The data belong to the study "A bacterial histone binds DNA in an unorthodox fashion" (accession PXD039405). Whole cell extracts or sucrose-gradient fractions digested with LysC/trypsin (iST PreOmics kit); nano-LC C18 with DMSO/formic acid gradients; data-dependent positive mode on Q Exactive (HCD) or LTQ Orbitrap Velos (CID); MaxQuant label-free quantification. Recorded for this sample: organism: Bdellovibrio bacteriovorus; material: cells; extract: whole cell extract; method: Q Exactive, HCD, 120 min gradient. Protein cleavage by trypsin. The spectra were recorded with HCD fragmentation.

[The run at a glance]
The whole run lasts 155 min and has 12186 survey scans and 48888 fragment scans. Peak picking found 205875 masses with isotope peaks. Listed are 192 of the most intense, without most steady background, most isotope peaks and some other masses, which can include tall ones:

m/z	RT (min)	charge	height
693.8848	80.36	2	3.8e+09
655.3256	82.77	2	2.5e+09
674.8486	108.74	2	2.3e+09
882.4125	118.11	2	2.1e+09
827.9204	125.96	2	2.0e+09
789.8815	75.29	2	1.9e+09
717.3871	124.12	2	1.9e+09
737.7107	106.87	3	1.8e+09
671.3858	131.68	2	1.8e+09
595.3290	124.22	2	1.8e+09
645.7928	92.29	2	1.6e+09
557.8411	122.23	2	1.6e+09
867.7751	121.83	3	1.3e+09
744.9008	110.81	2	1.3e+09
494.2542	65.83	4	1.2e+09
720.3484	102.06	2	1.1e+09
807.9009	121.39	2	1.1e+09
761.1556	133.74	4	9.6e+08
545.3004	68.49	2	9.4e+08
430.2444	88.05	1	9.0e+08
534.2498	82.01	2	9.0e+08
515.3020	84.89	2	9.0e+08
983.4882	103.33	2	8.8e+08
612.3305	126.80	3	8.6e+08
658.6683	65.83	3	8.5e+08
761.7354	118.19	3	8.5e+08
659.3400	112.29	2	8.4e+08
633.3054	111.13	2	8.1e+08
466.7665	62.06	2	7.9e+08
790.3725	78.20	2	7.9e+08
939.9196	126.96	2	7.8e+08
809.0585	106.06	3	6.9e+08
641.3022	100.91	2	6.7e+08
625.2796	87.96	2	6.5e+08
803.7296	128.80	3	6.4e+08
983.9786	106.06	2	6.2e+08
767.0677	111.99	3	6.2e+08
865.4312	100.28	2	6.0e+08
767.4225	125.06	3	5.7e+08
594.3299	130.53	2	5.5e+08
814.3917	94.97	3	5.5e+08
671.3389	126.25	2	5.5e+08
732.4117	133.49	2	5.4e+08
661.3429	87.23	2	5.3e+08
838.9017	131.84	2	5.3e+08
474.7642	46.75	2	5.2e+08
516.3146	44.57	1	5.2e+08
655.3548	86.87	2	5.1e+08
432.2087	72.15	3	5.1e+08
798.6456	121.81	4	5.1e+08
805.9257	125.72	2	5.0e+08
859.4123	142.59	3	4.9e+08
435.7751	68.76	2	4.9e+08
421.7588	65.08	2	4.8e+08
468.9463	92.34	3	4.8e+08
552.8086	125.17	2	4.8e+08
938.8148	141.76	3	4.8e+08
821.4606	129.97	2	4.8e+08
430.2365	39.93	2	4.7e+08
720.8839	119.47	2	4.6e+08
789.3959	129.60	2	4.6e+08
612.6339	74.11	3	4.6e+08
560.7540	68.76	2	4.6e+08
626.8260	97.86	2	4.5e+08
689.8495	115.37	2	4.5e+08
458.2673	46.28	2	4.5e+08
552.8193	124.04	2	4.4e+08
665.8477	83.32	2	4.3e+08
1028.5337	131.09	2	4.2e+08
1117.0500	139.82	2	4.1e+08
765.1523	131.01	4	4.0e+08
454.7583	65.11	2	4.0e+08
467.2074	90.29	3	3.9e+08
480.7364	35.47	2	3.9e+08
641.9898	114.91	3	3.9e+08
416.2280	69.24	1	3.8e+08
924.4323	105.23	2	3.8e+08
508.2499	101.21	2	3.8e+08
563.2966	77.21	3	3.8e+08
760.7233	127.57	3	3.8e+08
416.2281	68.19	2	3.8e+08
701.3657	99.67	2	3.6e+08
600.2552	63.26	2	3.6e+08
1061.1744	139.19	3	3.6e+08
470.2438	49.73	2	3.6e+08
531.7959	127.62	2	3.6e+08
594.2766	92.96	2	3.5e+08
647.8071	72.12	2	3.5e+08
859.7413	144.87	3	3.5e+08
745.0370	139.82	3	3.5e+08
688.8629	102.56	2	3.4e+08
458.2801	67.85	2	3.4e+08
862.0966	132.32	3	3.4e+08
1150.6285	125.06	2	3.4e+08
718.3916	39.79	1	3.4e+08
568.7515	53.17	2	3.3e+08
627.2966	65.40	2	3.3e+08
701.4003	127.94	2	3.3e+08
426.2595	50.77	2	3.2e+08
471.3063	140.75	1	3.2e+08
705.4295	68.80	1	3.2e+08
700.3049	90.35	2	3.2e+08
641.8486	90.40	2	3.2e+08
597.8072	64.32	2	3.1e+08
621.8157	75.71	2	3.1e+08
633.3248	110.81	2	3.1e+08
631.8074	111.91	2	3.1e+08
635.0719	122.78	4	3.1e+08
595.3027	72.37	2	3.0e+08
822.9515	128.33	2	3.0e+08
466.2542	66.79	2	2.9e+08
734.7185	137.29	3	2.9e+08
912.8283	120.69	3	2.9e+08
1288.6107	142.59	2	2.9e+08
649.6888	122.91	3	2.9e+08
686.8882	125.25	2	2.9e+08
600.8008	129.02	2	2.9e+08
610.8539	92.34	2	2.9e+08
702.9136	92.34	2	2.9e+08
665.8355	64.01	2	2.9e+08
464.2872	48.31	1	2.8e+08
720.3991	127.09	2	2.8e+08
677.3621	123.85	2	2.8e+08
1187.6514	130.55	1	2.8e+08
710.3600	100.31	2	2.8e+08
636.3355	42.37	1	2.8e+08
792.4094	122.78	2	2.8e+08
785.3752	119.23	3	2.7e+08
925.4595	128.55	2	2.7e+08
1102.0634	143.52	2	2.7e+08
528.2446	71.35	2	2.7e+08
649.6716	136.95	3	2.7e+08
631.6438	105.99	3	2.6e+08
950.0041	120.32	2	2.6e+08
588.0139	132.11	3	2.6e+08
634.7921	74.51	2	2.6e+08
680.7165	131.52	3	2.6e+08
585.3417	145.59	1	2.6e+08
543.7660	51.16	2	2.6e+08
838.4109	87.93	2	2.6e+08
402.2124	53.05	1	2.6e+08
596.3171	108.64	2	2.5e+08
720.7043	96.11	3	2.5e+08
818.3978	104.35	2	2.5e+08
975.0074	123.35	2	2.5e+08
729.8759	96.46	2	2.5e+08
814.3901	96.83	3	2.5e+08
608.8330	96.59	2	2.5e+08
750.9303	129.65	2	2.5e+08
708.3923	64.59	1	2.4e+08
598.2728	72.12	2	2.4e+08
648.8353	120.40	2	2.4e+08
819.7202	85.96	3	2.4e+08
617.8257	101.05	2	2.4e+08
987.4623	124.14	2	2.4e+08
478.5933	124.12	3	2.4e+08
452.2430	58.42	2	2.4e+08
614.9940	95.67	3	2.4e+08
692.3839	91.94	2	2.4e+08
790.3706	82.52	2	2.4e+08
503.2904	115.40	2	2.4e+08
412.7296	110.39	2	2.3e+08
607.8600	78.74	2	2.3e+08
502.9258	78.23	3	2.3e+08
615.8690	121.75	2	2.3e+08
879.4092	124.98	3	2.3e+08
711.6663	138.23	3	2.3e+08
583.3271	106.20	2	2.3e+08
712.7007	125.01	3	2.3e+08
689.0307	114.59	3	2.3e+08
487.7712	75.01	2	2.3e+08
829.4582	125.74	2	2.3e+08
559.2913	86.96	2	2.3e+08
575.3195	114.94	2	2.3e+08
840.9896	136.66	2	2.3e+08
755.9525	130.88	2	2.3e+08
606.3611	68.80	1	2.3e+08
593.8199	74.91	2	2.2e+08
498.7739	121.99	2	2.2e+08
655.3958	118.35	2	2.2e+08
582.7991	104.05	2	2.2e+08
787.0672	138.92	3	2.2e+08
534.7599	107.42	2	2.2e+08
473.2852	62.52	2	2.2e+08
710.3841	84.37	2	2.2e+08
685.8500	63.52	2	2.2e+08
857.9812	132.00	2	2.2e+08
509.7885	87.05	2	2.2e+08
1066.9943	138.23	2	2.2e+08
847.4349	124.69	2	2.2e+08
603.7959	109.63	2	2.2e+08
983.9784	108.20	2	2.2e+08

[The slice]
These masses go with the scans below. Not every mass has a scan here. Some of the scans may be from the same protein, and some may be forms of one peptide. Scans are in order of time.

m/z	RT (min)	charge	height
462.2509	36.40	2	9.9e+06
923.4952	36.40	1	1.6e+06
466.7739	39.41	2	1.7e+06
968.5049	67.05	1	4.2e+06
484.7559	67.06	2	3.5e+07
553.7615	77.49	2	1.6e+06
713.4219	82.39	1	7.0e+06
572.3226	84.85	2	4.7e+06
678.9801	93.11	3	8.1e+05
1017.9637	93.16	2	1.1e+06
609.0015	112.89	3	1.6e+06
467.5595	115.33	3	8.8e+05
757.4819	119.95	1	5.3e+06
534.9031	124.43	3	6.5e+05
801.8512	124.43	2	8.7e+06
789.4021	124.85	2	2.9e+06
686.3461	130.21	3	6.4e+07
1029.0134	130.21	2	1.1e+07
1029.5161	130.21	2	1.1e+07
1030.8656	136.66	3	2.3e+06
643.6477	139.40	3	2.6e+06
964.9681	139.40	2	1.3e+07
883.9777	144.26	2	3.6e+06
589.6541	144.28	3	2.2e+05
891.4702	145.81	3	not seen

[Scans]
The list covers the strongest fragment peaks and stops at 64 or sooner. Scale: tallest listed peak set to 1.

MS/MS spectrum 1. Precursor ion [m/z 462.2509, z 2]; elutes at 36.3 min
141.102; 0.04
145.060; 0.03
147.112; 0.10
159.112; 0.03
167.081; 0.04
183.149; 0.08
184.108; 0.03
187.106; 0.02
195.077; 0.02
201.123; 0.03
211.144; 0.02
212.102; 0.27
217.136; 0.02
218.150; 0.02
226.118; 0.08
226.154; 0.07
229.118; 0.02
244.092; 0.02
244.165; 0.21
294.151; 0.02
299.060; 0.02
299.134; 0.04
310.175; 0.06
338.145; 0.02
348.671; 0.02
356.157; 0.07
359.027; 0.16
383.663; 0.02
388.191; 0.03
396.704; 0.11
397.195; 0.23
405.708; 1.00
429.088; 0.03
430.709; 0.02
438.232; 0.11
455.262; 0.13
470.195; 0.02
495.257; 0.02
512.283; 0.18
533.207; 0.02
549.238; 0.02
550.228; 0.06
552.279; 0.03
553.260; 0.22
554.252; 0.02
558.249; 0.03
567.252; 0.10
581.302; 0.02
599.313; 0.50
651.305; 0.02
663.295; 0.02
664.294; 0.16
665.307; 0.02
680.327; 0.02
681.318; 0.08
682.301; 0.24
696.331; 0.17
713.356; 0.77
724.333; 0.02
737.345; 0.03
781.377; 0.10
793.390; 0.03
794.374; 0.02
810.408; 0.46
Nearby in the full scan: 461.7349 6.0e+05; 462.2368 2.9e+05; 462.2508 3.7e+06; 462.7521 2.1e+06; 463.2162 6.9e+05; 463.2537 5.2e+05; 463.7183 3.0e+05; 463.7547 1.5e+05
Fragment assignments:
y1: 147.112
y2: 244.165
y4: 455.262
y5: 512.283
y6: 599.313
y7: 713.356
y8: 810.408
y8^2+: 405.708
b2: 211.144
y2-18: 226.154
y4-17: 438.232
y5-17: 495.257
y6-18: 581.302
y7-17: 696.331
y7-17^2+: 348.671
y8-18^2+: 396.704
y8-17^2+: 397.195
a2: 183.149
internal SG: 145.060
internal PN-28: 184.108
internal PN: 212.102
internal PNS: 299.134
internal PNSG: 356.157
internal PNSGPN: 567.252
Potential peptides:
1. IPNSGPNPK	0.99
Protein: Glutamine synthetase (glnA, Q6MR33)

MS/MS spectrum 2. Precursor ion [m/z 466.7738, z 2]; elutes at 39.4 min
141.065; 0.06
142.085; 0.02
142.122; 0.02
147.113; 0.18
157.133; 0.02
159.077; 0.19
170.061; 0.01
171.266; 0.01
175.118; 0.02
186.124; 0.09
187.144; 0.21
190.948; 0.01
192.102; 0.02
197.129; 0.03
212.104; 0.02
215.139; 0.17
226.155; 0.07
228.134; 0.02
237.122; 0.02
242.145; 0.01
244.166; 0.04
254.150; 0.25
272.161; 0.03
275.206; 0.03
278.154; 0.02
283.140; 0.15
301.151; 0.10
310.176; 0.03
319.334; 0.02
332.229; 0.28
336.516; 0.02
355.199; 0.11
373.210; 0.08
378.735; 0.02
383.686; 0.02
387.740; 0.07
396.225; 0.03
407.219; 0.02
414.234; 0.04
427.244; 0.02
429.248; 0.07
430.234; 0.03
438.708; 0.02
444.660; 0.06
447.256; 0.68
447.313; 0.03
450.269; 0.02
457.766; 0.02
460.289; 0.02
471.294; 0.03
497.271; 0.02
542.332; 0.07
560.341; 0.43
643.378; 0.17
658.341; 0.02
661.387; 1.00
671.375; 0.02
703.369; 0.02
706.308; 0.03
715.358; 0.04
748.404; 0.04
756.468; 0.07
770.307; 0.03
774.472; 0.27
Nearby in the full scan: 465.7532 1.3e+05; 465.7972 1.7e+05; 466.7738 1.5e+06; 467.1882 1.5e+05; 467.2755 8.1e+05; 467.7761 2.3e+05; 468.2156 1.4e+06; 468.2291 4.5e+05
Fragment assignments: no ion series assigned
Potential peptides: unassigned

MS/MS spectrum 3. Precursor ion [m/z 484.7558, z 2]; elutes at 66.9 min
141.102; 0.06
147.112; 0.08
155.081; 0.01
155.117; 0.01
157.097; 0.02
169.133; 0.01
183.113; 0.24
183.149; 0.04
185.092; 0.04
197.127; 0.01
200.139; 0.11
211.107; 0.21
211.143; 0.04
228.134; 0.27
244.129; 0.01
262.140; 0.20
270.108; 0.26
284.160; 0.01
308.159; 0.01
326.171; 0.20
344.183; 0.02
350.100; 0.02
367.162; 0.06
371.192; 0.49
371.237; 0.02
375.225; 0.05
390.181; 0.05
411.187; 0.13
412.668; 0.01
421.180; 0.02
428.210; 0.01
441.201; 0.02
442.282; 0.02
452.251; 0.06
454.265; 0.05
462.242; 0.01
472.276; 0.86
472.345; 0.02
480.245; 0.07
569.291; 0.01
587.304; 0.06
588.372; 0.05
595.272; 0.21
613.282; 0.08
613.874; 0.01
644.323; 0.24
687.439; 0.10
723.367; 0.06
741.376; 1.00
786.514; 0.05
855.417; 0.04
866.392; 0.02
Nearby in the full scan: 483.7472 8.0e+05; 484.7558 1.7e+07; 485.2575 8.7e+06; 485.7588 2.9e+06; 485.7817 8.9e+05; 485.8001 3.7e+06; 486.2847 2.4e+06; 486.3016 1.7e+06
Fragment assignments:
y1: 147.112
y2: 262.140
y3: 375.225
y4: 472.276
y5: 587.304
y6: 644.323
y7: 741.376
y7^2+: 371.192
y8: 855.417
y8^2+: 428.210
b2: 228.134
y2-18: 244.129
y4-18: 454.265
y5-18: 569.291
y7-18: 723.367
b2-17: 211.107
b3-17: 308.159
a2: 200.139
internal PG: 155.081
internal PL-28: 183.149
internal PL: 211.143
internal PGD: 270.108
internal DPL: 326.171
internal PGDP: 367.162
internal PGDPL: 480.245
internal PGDPLD: 595.272
Potential peptides:
1. INPGDPLDK	0.99
Protein: Glutamine synthetase (glnA, Q6MR33)

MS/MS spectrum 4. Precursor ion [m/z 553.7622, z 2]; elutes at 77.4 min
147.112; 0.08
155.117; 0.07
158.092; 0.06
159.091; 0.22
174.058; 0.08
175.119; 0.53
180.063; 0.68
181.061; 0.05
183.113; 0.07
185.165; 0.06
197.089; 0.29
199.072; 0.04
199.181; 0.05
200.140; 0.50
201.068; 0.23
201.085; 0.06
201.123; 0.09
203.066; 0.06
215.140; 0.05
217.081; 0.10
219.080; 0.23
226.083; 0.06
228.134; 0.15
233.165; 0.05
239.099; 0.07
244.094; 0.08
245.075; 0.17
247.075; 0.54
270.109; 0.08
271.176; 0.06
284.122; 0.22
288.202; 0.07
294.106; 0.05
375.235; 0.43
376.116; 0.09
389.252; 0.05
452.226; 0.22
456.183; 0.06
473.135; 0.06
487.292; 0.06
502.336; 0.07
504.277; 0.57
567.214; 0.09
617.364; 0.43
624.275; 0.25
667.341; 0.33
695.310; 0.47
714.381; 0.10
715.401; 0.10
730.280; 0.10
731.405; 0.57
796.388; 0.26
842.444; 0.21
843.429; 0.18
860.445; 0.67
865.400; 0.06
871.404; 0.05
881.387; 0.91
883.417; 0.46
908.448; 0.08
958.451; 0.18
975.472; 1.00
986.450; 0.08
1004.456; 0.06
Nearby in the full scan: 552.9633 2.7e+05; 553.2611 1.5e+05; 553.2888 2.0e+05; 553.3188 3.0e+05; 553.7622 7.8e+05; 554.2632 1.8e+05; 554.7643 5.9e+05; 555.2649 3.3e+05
Fragment assignments:
y1: 175.119
y2: 288.202
y3: 375.235
y4: 504.277
y5: 617.364
y6: 731.405
y7: 860.445
y8: 975.472
b2: 247.075
b3: 376.116
y1-17: 158.092
y2-17: 271.176
y6-17: 714.381
y7-18: 842.444
y8-17: 958.451
b4-17: 473.135
a2: 219.080
internal SL-18: 183.113
internal ES-18: 199.072
internal NL-28: 200.140
internal SL: 201.123
internal ES: 217.081
internal EN-18: 226.083
internal NL: 228.134
internal EN: 244.094
internal DE: 245.075
Potential peptides:
1. MDENLESLR	0.99
Protein: Gliding-motility protein MglA (MglA, Q6MH29)

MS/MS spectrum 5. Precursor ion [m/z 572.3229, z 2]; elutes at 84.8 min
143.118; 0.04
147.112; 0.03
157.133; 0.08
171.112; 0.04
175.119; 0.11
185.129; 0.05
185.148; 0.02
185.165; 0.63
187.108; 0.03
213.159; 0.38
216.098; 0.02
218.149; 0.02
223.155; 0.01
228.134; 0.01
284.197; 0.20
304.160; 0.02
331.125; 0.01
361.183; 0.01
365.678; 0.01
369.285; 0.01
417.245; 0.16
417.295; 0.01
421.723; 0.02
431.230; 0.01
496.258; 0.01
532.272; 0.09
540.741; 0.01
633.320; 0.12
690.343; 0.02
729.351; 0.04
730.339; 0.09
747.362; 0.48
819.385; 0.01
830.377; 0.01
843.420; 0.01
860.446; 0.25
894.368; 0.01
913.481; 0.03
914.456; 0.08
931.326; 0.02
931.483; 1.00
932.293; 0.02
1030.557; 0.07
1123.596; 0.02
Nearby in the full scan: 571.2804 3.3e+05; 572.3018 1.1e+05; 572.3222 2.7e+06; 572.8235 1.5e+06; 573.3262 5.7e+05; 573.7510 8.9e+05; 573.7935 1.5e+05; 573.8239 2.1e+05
Fragment assignments:
y1: 175.119
y2: 304.160
y3: 417.245
y4: 532.272
y5: 633.320
y6: 747.362
y7: 860.446
y8: 931.483
y9: 1030.557
b2: 213.159
b3: 284.197
y6-18: 729.351
y6-17: 730.339
y7-17: 843.420
y7-18^2+: 421.723
y8-18: 913.481
y8-17: 914.456
a2: 185.165
internal VA-28: 143.118
internal AL-28: 157.133
internal VA: 171.112
internal AL: 185.129
internal NT: 216.098
internal LN: 228.134
internal NTD: 331.125
Potential peptides:
1. LVALNTDIER	0.99
Protein: Gliding-motility protein MglA (MglA, Q6MH29)

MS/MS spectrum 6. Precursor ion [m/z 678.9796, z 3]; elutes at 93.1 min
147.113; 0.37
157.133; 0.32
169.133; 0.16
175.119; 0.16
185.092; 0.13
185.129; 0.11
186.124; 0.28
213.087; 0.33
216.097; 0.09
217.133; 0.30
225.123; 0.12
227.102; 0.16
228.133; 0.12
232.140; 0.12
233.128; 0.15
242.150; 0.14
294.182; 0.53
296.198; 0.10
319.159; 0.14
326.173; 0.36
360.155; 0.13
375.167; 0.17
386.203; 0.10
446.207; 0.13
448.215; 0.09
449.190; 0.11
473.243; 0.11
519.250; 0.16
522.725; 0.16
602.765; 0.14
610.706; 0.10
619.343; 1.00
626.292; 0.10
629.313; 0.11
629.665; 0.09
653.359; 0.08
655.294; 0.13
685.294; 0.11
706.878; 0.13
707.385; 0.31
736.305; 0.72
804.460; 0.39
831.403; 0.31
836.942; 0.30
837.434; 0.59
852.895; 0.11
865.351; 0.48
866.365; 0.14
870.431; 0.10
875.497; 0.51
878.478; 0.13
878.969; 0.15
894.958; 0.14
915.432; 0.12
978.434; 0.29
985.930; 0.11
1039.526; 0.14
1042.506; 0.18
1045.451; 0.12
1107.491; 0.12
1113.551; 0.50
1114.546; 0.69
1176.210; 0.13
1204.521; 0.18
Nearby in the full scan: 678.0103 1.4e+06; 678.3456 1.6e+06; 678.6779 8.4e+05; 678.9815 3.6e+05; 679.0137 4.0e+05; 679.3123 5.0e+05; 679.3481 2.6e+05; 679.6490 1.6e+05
Fragment assignments:
y1: 175.119
y2: 232.140
y4: 448.215
y5: 519.250
y7: 736.305
y8: 865.351
y9: 978.434
y10: 1107.491
y11: 1204.521
y11^2+: 602.765
y17^3+: 626.292
b4: 386.203
b8: 831.403
y4-17^2+: 216.097
internal NPY: 375.167
Potential peptides:
1. SALNPYNAPEIEGC[+57.0215]ASEGR	0.99
Protein: Gliding-motility protein MglA (MglA, Q6MH29)
Probable second peptide in the scan: FPDPYHSAELAGKPVEFK, charge 3, m/z 678.01; its peaks: y1 147.113, y2 294.182, b3 360.155, y5 619.343, y7 804.460, y8 875.497

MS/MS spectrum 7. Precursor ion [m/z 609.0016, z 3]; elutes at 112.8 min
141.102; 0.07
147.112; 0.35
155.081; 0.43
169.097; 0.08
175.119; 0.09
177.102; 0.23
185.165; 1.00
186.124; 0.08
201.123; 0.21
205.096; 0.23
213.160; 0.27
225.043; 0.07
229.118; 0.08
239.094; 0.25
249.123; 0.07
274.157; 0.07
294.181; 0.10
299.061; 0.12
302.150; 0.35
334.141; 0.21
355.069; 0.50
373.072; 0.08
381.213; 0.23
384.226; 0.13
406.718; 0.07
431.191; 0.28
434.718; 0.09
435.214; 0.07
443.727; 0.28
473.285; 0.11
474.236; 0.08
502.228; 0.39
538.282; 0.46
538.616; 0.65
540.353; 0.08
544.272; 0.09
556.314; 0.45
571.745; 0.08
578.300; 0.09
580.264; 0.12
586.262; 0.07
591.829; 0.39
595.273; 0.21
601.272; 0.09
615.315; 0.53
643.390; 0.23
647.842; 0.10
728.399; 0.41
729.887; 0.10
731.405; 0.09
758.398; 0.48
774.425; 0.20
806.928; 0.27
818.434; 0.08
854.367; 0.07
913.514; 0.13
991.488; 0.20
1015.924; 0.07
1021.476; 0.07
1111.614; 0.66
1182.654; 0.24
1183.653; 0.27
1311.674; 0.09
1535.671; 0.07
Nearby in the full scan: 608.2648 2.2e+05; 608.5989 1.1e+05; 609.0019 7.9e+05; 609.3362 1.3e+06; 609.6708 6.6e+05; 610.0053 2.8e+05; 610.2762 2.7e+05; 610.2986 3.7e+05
Fragment assignments:
y1: 147.112
y2: 294.181
y3: 381.213
y4: 544.272
y5: 615.315
y6: 728.399
y7: 913.514
y9: 1111.614
y9^2+: 556.314
y10: 1182.654
y10^2+: 591.829
y12^2+: 729.887
y13^2+: 758.398
y14^2+: 806.928
y14^3+: 538.282
b2: 213.160
y11-17^2+: 647.842
a2: 185.165
internal AP-28: 141.102
internal PG: 155.081
internal AP: 169.097
internal GF-28: 177.102
internal GF: 205.096
internal PGF: 302.150
internal GFE: 334.141
internal PTK[+57.0215]: 384.226
internal PGFE: 431.191
internal PGFEA: 502.228
internal PTK[+57.0215]LAY: 731.405
y14^3+ isotope: 538.616
y10 isotope: 1183.653
Potential peptides:
1. LVPGFEAPTK[+57.0215]LAYSFK	0.90
Protein: Glutamine synthetase (glnA, Q6MR33)

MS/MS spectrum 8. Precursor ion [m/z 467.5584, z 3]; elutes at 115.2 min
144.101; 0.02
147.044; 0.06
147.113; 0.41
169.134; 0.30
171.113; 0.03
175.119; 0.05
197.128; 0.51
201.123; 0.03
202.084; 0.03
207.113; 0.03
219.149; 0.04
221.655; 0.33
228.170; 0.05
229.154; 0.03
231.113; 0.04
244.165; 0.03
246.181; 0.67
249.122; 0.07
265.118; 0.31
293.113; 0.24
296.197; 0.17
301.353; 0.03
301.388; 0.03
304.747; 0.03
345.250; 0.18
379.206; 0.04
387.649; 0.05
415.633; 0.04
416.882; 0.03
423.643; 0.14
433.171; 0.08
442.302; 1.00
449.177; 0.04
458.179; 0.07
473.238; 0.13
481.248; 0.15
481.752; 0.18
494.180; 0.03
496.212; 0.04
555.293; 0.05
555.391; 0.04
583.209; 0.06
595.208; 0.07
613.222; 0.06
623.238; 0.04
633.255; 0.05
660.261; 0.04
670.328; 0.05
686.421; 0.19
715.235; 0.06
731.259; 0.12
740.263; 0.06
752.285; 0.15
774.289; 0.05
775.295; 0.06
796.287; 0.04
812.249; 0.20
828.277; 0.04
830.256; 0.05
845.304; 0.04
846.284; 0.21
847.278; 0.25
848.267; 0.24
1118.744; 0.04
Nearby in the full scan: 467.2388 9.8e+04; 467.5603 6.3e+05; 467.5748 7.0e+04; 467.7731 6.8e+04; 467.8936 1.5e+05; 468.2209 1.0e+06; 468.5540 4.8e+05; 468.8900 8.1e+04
Fragment assignments: no ion series assigned
Potential peptides: unknown

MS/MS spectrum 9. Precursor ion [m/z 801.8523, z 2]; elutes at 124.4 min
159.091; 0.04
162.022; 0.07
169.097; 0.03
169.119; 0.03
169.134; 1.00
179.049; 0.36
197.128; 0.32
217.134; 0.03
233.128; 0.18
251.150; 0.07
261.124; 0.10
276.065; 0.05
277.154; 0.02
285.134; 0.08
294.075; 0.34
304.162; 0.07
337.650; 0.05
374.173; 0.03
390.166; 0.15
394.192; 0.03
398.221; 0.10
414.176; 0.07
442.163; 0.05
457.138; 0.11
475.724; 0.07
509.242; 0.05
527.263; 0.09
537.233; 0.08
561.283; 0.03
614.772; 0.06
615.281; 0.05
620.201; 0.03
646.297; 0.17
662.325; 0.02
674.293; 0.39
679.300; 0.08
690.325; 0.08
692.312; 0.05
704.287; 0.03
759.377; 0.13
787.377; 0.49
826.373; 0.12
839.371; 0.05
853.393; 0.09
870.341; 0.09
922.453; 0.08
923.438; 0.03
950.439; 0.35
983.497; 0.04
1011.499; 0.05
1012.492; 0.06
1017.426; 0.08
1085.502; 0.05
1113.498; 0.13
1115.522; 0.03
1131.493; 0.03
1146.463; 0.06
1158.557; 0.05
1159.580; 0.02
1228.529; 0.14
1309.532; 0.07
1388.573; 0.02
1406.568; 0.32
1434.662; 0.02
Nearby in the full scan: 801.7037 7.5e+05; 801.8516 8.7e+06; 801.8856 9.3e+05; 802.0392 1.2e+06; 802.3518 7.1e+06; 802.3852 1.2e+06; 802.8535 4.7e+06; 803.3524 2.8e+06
Fragment assignments:
y1: 179.049
y2: 294.075
y3: 457.138
y4: 620.201
y6: 870.341
y8: 1146.463
y9: 1309.532
y10: 1406.568
b2: 197.128
b8: 983.497
y2-18: 276.065
y10-18: 1388.573
a2: 169.134
internal PY-28: 233.128
internal HL: 251.150
internal PY: 261.124
internal LY: 277.154
internal FH: 285.134
internal PYE: 390.166
internal FHL: 398.221
internal EFH: 414.176
internal YYD: 442.163
internal EFHL: 527.263
internal PYEF: 537.233
internal FHLY: 561.283
internal PYEFH: 674.293
internal PYEFHL: 787.377
Potential peptides:
1. PVPYEFHLYYDC[+57.0215]	0.98
Protein: Glutamine synthetase (glnA, Q6MR33)

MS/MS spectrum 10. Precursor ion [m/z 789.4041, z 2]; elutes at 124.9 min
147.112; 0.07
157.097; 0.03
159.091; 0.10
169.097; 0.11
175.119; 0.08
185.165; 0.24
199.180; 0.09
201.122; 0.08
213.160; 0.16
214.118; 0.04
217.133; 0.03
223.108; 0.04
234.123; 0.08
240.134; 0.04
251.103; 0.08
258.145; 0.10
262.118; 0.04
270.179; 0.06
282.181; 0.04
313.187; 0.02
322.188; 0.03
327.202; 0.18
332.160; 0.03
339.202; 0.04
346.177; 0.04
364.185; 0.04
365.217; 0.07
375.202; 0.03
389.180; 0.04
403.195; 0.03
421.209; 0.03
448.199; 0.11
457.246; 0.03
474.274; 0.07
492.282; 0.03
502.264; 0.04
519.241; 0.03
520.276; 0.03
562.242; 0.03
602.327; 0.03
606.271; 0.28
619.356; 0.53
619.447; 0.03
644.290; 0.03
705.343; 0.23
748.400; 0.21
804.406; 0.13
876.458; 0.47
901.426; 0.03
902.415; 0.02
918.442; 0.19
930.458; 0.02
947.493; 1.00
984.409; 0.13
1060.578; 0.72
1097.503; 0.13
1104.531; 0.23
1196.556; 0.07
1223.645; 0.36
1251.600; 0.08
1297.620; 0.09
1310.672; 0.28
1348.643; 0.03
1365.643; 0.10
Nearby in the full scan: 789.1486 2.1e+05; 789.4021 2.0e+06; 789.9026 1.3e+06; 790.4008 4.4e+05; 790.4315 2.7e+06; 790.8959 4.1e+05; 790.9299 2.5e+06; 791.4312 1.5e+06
Fragment assignments:
y1: 147.112
y4: 519.241
y5: 606.271
y6: 705.343
y7: 804.406
y8: 918.442
y9: 1104.531
y10: 1251.600
y11: 1365.643
b2: 213.160
b3: 327.202
b4: 474.274
y2-18: 258.145
y8-17: 901.426
b4-17: 457.246
a2: 185.165
internal NVV: 313.187
internal NFW: 448.199
internal NFWN: 562.242
Imm-W: 159.091
Potential peptides:
1. IVNFWNVVSNEEK	0.99
Protein: Similar to transcriptional regulator (MarR family) (Bd3057, Q6MIU1)

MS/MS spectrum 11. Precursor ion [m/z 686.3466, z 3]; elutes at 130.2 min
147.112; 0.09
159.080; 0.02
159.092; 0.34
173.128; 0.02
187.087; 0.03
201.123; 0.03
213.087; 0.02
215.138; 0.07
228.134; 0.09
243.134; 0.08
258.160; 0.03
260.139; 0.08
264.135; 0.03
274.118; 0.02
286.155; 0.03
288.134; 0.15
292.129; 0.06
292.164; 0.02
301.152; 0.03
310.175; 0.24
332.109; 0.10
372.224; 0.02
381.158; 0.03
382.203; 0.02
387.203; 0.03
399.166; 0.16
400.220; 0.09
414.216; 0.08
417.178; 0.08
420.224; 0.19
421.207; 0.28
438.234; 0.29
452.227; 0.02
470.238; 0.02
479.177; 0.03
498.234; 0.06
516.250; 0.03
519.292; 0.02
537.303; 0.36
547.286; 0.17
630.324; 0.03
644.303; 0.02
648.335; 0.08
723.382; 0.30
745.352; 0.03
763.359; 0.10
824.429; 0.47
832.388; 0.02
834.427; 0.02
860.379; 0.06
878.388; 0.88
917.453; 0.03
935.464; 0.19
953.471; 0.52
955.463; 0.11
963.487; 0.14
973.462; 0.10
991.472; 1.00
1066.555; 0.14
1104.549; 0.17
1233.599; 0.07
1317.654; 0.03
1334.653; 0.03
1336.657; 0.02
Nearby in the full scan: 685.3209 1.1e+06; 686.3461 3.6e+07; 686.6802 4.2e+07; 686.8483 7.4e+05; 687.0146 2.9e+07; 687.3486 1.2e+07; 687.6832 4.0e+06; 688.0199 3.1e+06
Fragment assignments:
y1: 147.112
y2: 310.175
y3: 438.234
y4: 537.303
y5: 723.382
y6: 824.429
y7: 953.471
y8: 1066.555
b3: 301.152
b4: 400.220
b5: 547.286
b6: 648.335
b7: 763.359
b8: 878.388
b9: 991.472
b10: 1104.549
b11: 1233.599
b12: 1334.653
y2-18: 292.164
y3-18: 420.224
y3-17: 421.207
y4-18: 519.292
y7-18: 935.464
b6-18: 630.324
b7-18: 745.352
b8-18: 860.379
b9-18: 973.462
a4: 372.224
internal IE-28: 215.138
internal VQ: 228.134
internal IE: 243.134
internal WV-28: 258.160
internal TW-28: 260.139
internal QY-28: 264.135
internal WV: 286.155
internal TW: 288.134
internal QY: 292.129
internal TDD: 332.109
internal TWV: 387.203
internal ETW-18: 399.166
internal WVQ: 414.216
internal ETW: 417.178
internal FTDD: 479.177
Imm-W: 159.092
Potential peptides:
1. KGDVFTDDLIETWVQYK	0.99
Protein: Glutamine synthetase (glnA, Q6MR33)

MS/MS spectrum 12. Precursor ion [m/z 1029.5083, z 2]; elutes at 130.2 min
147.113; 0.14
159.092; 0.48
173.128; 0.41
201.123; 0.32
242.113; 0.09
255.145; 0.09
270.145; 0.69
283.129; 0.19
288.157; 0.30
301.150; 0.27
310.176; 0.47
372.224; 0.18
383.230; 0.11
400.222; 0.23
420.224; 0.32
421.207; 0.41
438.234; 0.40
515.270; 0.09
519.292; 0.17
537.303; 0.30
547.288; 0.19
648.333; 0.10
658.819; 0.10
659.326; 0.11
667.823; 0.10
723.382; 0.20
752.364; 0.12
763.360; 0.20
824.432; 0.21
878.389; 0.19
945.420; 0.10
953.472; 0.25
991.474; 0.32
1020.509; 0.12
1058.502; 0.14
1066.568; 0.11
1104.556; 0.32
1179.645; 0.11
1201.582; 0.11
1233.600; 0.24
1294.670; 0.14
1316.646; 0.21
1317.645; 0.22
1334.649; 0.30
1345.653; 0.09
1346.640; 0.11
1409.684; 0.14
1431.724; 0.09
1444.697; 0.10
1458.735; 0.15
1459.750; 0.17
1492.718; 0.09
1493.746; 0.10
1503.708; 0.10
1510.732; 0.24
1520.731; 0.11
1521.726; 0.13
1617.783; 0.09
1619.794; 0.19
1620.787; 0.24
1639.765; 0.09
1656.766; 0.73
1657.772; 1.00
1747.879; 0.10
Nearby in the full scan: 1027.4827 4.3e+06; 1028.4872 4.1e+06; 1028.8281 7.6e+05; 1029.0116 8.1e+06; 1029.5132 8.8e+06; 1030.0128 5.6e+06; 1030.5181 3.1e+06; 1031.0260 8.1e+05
Fragment assignments:
y1: 147.113
y2: 310.176
y3: 438.234
y4: 537.303
y5: 723.382
y6: 824.432
y7: 953.472
y9: 1179.645
y10: 1294.670
y11: 1409.684
y12: 1510.732
b3: 301.150
b4: 400.222
b5: 547.288
b6: 648.333
b7: 763.360
b8: 878.389
b9: 991.474
b10: 1104.556
b11: 1233.600
b12: 1334.649
b12^2+: 667.823
b13: 1520.731
b14: 1619.794
y3-18: 420.224
y3-17: 421.207
y4-18: 519.292
y12-18: 1492.718
b12-18: 1316.646
b12-18^2+: 658.819
b13-17: 1503.708
a4: 372.224
precursor-17^2+: 1020.509
Imm-W: 159.092
b12-18^2+ isotope: 659.326
b12-18 isotope: 1317.645
b13 isotope: 1521.726
b14 isotope: 1620.787
Potential peptides:
1. KGDVFTDDLIETWVQYK at M+1	0.90
Protein: Glutamine synthetase (glnA, Q6MR33)

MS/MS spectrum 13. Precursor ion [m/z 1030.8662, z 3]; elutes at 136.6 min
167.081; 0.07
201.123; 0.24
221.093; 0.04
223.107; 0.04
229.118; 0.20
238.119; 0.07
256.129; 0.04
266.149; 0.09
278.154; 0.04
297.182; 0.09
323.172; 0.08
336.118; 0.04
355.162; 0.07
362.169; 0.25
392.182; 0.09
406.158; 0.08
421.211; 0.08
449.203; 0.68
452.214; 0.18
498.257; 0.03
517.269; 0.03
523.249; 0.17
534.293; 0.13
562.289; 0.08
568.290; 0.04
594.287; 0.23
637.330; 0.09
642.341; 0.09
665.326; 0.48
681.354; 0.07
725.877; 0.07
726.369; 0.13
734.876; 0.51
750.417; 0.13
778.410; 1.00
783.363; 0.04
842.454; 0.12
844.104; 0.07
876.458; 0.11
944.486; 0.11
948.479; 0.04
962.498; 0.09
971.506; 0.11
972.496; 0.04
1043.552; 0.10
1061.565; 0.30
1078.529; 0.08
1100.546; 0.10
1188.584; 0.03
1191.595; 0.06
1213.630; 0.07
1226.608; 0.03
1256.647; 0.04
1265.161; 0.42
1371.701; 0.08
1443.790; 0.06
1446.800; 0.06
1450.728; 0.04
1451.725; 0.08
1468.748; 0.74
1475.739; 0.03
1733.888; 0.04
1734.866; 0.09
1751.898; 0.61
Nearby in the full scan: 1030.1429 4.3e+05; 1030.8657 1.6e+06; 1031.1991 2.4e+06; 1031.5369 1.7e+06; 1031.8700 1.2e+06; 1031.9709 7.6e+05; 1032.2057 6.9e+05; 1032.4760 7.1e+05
Fragment assignments:
y2: 278.154
y5: 642.341
y7: 842.454
y8: 971.506
y9: 1100.546
y10: 1213.630
y12: 1371.701
y13: 1468.748
y13^2+: 734.876
y16: 1751.898
y16^2+: 876.458
y24^2+: 1265.161
b2: 229.118
b3: 392.182
b4: 449.203
b5: 562.289
b12: 1226.608
y13-18: 1450.728
y13-17: 1451.725
y13-18^2+: 725.877
y13-17^2+: 726.369
y16-18: 1733.888
y16-17: 1734.866
y24-17^2+: 1256.647
a2: 201.123
a4: 421.211
a5: 534.293
internal YG: 221.093
internal PGT-18: 238.119
internal PGT: 256.129
internal PPQ: 323.172
internal PQE: 355.162
internal PPQE: 452.214
internal PGTLE: 498.257
internal PPQEA: 523.249
internal PPQEAA: 594.287
Potential peptides:
1. DIYGLPPQEAAAIPSVPGTLEESLNHLMK	0.99
Protein: Glutamine synthetase (glnA, Q6MR33)

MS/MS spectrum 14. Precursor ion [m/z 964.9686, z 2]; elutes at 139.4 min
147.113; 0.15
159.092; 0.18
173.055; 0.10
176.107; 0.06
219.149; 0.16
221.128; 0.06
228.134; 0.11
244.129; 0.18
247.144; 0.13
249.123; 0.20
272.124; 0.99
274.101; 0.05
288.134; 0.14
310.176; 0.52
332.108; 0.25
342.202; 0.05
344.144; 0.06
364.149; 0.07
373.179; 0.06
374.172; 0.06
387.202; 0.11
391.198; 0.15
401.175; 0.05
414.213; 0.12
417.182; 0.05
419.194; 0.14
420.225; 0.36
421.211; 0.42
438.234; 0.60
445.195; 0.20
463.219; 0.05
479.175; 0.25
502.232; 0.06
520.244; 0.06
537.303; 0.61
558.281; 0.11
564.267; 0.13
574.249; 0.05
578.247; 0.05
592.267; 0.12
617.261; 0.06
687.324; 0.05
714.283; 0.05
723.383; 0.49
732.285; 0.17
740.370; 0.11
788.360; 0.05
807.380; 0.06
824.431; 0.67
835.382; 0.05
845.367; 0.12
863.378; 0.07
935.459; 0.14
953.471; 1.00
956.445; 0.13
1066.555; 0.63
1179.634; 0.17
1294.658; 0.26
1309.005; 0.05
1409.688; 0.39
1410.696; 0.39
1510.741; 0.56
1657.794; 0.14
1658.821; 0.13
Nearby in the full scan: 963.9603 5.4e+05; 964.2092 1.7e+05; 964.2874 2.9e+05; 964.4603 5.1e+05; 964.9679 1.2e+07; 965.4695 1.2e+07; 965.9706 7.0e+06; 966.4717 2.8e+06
Compared with scan 11, the neutral mass is about 128.10 Da lighter. The peaks in common include that scan's y1, y2, y3, y4, y5, y6, y7 and y8. Shifted by that mass: that scan's b3 to 173.055 (b2 here), b4 to 272.124 (b3 here), b5 to 419.194 (b4 here), b6 to 520.244 (b5 here), b9 to 863.378 (b8 here).
Fragment assignments:
y1: 147.113
y2: 310.176
y3: 438.234
y4: 537.303
y5: 723.383
y6: 824.431
y7: 953.471
y8: 1066.555
y9: 1179.634
y10: 1294.658
y11: 1409.688
y12: 1510.741
b2: 173.055
b3: 272.124
b4: 419.194
b5: 520.244
b8: 863.378
y3-18: 420.225
y3-17: 421.211
y7-18: 935.459
b5-18: 502.232
b6-18: 617.261
b7-18: 732.285
b8-18: 845.367
a3: 244.129
a4: 391.198
a8: 835.382
precursor-17^2+: 956.445
internal VF-28: 219.149
internal FT-28: 221.128
internal VQ: 228.134
internal VF: 247.144
internal FT: 249.123
internal TW: 288.134
internal TDD: 332.108
internal DLI: 342.202
internal DDL: 344.144
internal FTD: 364.149
internal TWV: 387.202
internal WVQ: 414.213
internal TDDL: 445.195
internal DVFT: 463.219
internal FTDD: 479.175
Imm-W: 159.092
y11 isotope: 1410.696
Potential peptides:
1. GDVFTDDLIETWVQYK	0.99
Protein: Glutamine synthetase (glnA, Q6MR33)

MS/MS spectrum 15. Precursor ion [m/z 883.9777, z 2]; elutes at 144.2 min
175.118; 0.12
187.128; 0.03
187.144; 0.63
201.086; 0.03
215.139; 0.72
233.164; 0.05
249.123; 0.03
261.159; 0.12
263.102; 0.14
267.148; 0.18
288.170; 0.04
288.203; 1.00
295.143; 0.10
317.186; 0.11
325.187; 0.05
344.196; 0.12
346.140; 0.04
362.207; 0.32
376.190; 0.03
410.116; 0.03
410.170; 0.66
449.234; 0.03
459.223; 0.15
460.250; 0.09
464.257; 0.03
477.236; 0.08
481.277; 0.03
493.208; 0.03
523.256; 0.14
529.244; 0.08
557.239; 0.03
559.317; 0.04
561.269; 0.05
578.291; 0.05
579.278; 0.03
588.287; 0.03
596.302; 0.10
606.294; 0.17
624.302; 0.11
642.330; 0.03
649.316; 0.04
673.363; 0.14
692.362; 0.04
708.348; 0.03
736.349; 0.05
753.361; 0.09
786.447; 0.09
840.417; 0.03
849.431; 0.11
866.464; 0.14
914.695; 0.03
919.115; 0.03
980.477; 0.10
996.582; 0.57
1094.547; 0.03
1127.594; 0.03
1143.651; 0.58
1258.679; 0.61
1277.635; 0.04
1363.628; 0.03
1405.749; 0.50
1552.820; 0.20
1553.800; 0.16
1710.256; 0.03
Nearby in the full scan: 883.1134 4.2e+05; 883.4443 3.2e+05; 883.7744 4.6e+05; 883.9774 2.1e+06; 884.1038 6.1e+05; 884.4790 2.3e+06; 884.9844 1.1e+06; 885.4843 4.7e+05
Fragment assignments:
y1: 175.118
y2: 288.203
y4: 460.250
y5: 559.317
y6: 673.363
y7: 786.447
y9: 996.582
y10: 1143.651
y11: 1258.679
y12: 1405.749
y13: 1552.820
b2: 215.139
b3: 362.207
b5: 624.302
y8-17: 866.464
b3-18: 344.196
b5-18: 606.294
b6-18: 753.361
a2: 187.144
internal LF-28: 233.164
internal LF: 261.159
internal FD: 263.102
internal FF-28: 267.148
internal FF: 295.143
internal PLN: 325.187
internal FFD: 410.170
internal PLNVG: 481.277
internal LFFD: 523.256
internal FFDF: 557.239
internal PLNVGD: 596.302
Potential peptides:
1. TLFFDFLPLNVGDIR	0.99
Protein: Gliding-motility protein MglA (MglA, Q6MH29)

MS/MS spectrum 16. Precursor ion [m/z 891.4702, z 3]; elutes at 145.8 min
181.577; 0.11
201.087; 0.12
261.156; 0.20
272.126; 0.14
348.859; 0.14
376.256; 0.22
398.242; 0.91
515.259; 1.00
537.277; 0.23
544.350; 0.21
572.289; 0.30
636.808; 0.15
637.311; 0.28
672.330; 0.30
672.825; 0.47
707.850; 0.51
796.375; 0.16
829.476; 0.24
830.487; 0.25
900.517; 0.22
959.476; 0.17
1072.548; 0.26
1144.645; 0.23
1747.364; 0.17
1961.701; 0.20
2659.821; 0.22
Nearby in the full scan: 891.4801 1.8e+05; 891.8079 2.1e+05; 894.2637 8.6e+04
Fragment assignments:
y2: 261.156
y5: 544.350
y8: 829.476
y9: 900.517
y11: 1144.645
b8: 796.375
b10: 1072.548
internal AEA: 272.126
internal GIIN: 398.242
Potential peptides:
1. TPDPSANIYLAEAAILMAGLDGIINK at M+1	0.90
Protein: Glutamine synthetase (glnA, Q6MR33)

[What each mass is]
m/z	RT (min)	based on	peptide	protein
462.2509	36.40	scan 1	IPNSGPNPK	glnA
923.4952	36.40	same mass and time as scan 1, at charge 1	IPNSGPNPK	glnA
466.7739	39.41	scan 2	unknown	-
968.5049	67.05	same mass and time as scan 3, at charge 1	INPGDPLDK	glnA
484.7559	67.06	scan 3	INPGDPLDK	glnA
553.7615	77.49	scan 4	MDENLESLR	MglA
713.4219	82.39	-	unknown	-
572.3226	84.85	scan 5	LVALNTDIER	MglA
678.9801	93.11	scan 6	SALNPYNAPEIEGC[+57.0215]ASEGR	MglA
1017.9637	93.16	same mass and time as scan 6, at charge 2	SALNPYNAPEIEGC[+57.0215]ASEGR	MglA
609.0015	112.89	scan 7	LVPGFEAPTK[+57.0215]LAYSFK	glnA
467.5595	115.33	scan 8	unknown	-
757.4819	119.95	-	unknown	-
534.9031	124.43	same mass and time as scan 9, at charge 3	PVPYEFHLYYDC[+57.0215]	glnA
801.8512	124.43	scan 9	PVPYEFHLYYDC[+57.0215]	glnA
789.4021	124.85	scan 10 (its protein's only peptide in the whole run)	IVNFWNVVSNEEK	Similar to transcriptional regulator (MarR family) (Q6MIU1) (rests on one peptide)
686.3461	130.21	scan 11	KGDVFTDDLIETWVQYK	glnA
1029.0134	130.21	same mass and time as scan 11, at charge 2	KGDVFTDDLIETWVQYK	glnA
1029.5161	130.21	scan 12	KGDVFTDDLIETWVQYK at M+1	glnA
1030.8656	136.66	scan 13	DIYGLPPQEAAAIPSVPGTLEESLNHLMK	glnA
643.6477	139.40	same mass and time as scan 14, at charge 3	GDVFTDDLIETWVQYK	glnA
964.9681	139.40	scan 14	GDVFTDDLIETWVQYK	glnA
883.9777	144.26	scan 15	TLFFDFLPLNVGDIR	MglA
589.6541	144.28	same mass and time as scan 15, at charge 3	TLFFDFLPLNVGDIR	MglA
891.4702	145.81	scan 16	TPDPSANIYLAEAAILMAGLDGIINK at M+1	glnA

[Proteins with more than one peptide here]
- Scans 1, 3, 7, 9, 11, 12, 13, 14 and 16: 8 peptides of Glutamine synthetase (glnA, Q6MR33). These scans cover residues 322-337, 345-353, 361-424, 431-447 and 459-470 of its 470 residues.
- Scans 4, 5, 6 and 15: 4 peptides of Gliding-motility protein MglA (MglA, Q6MH29). These scans cover residues 44-68, 110-118 and 156-174 of its 197 residues.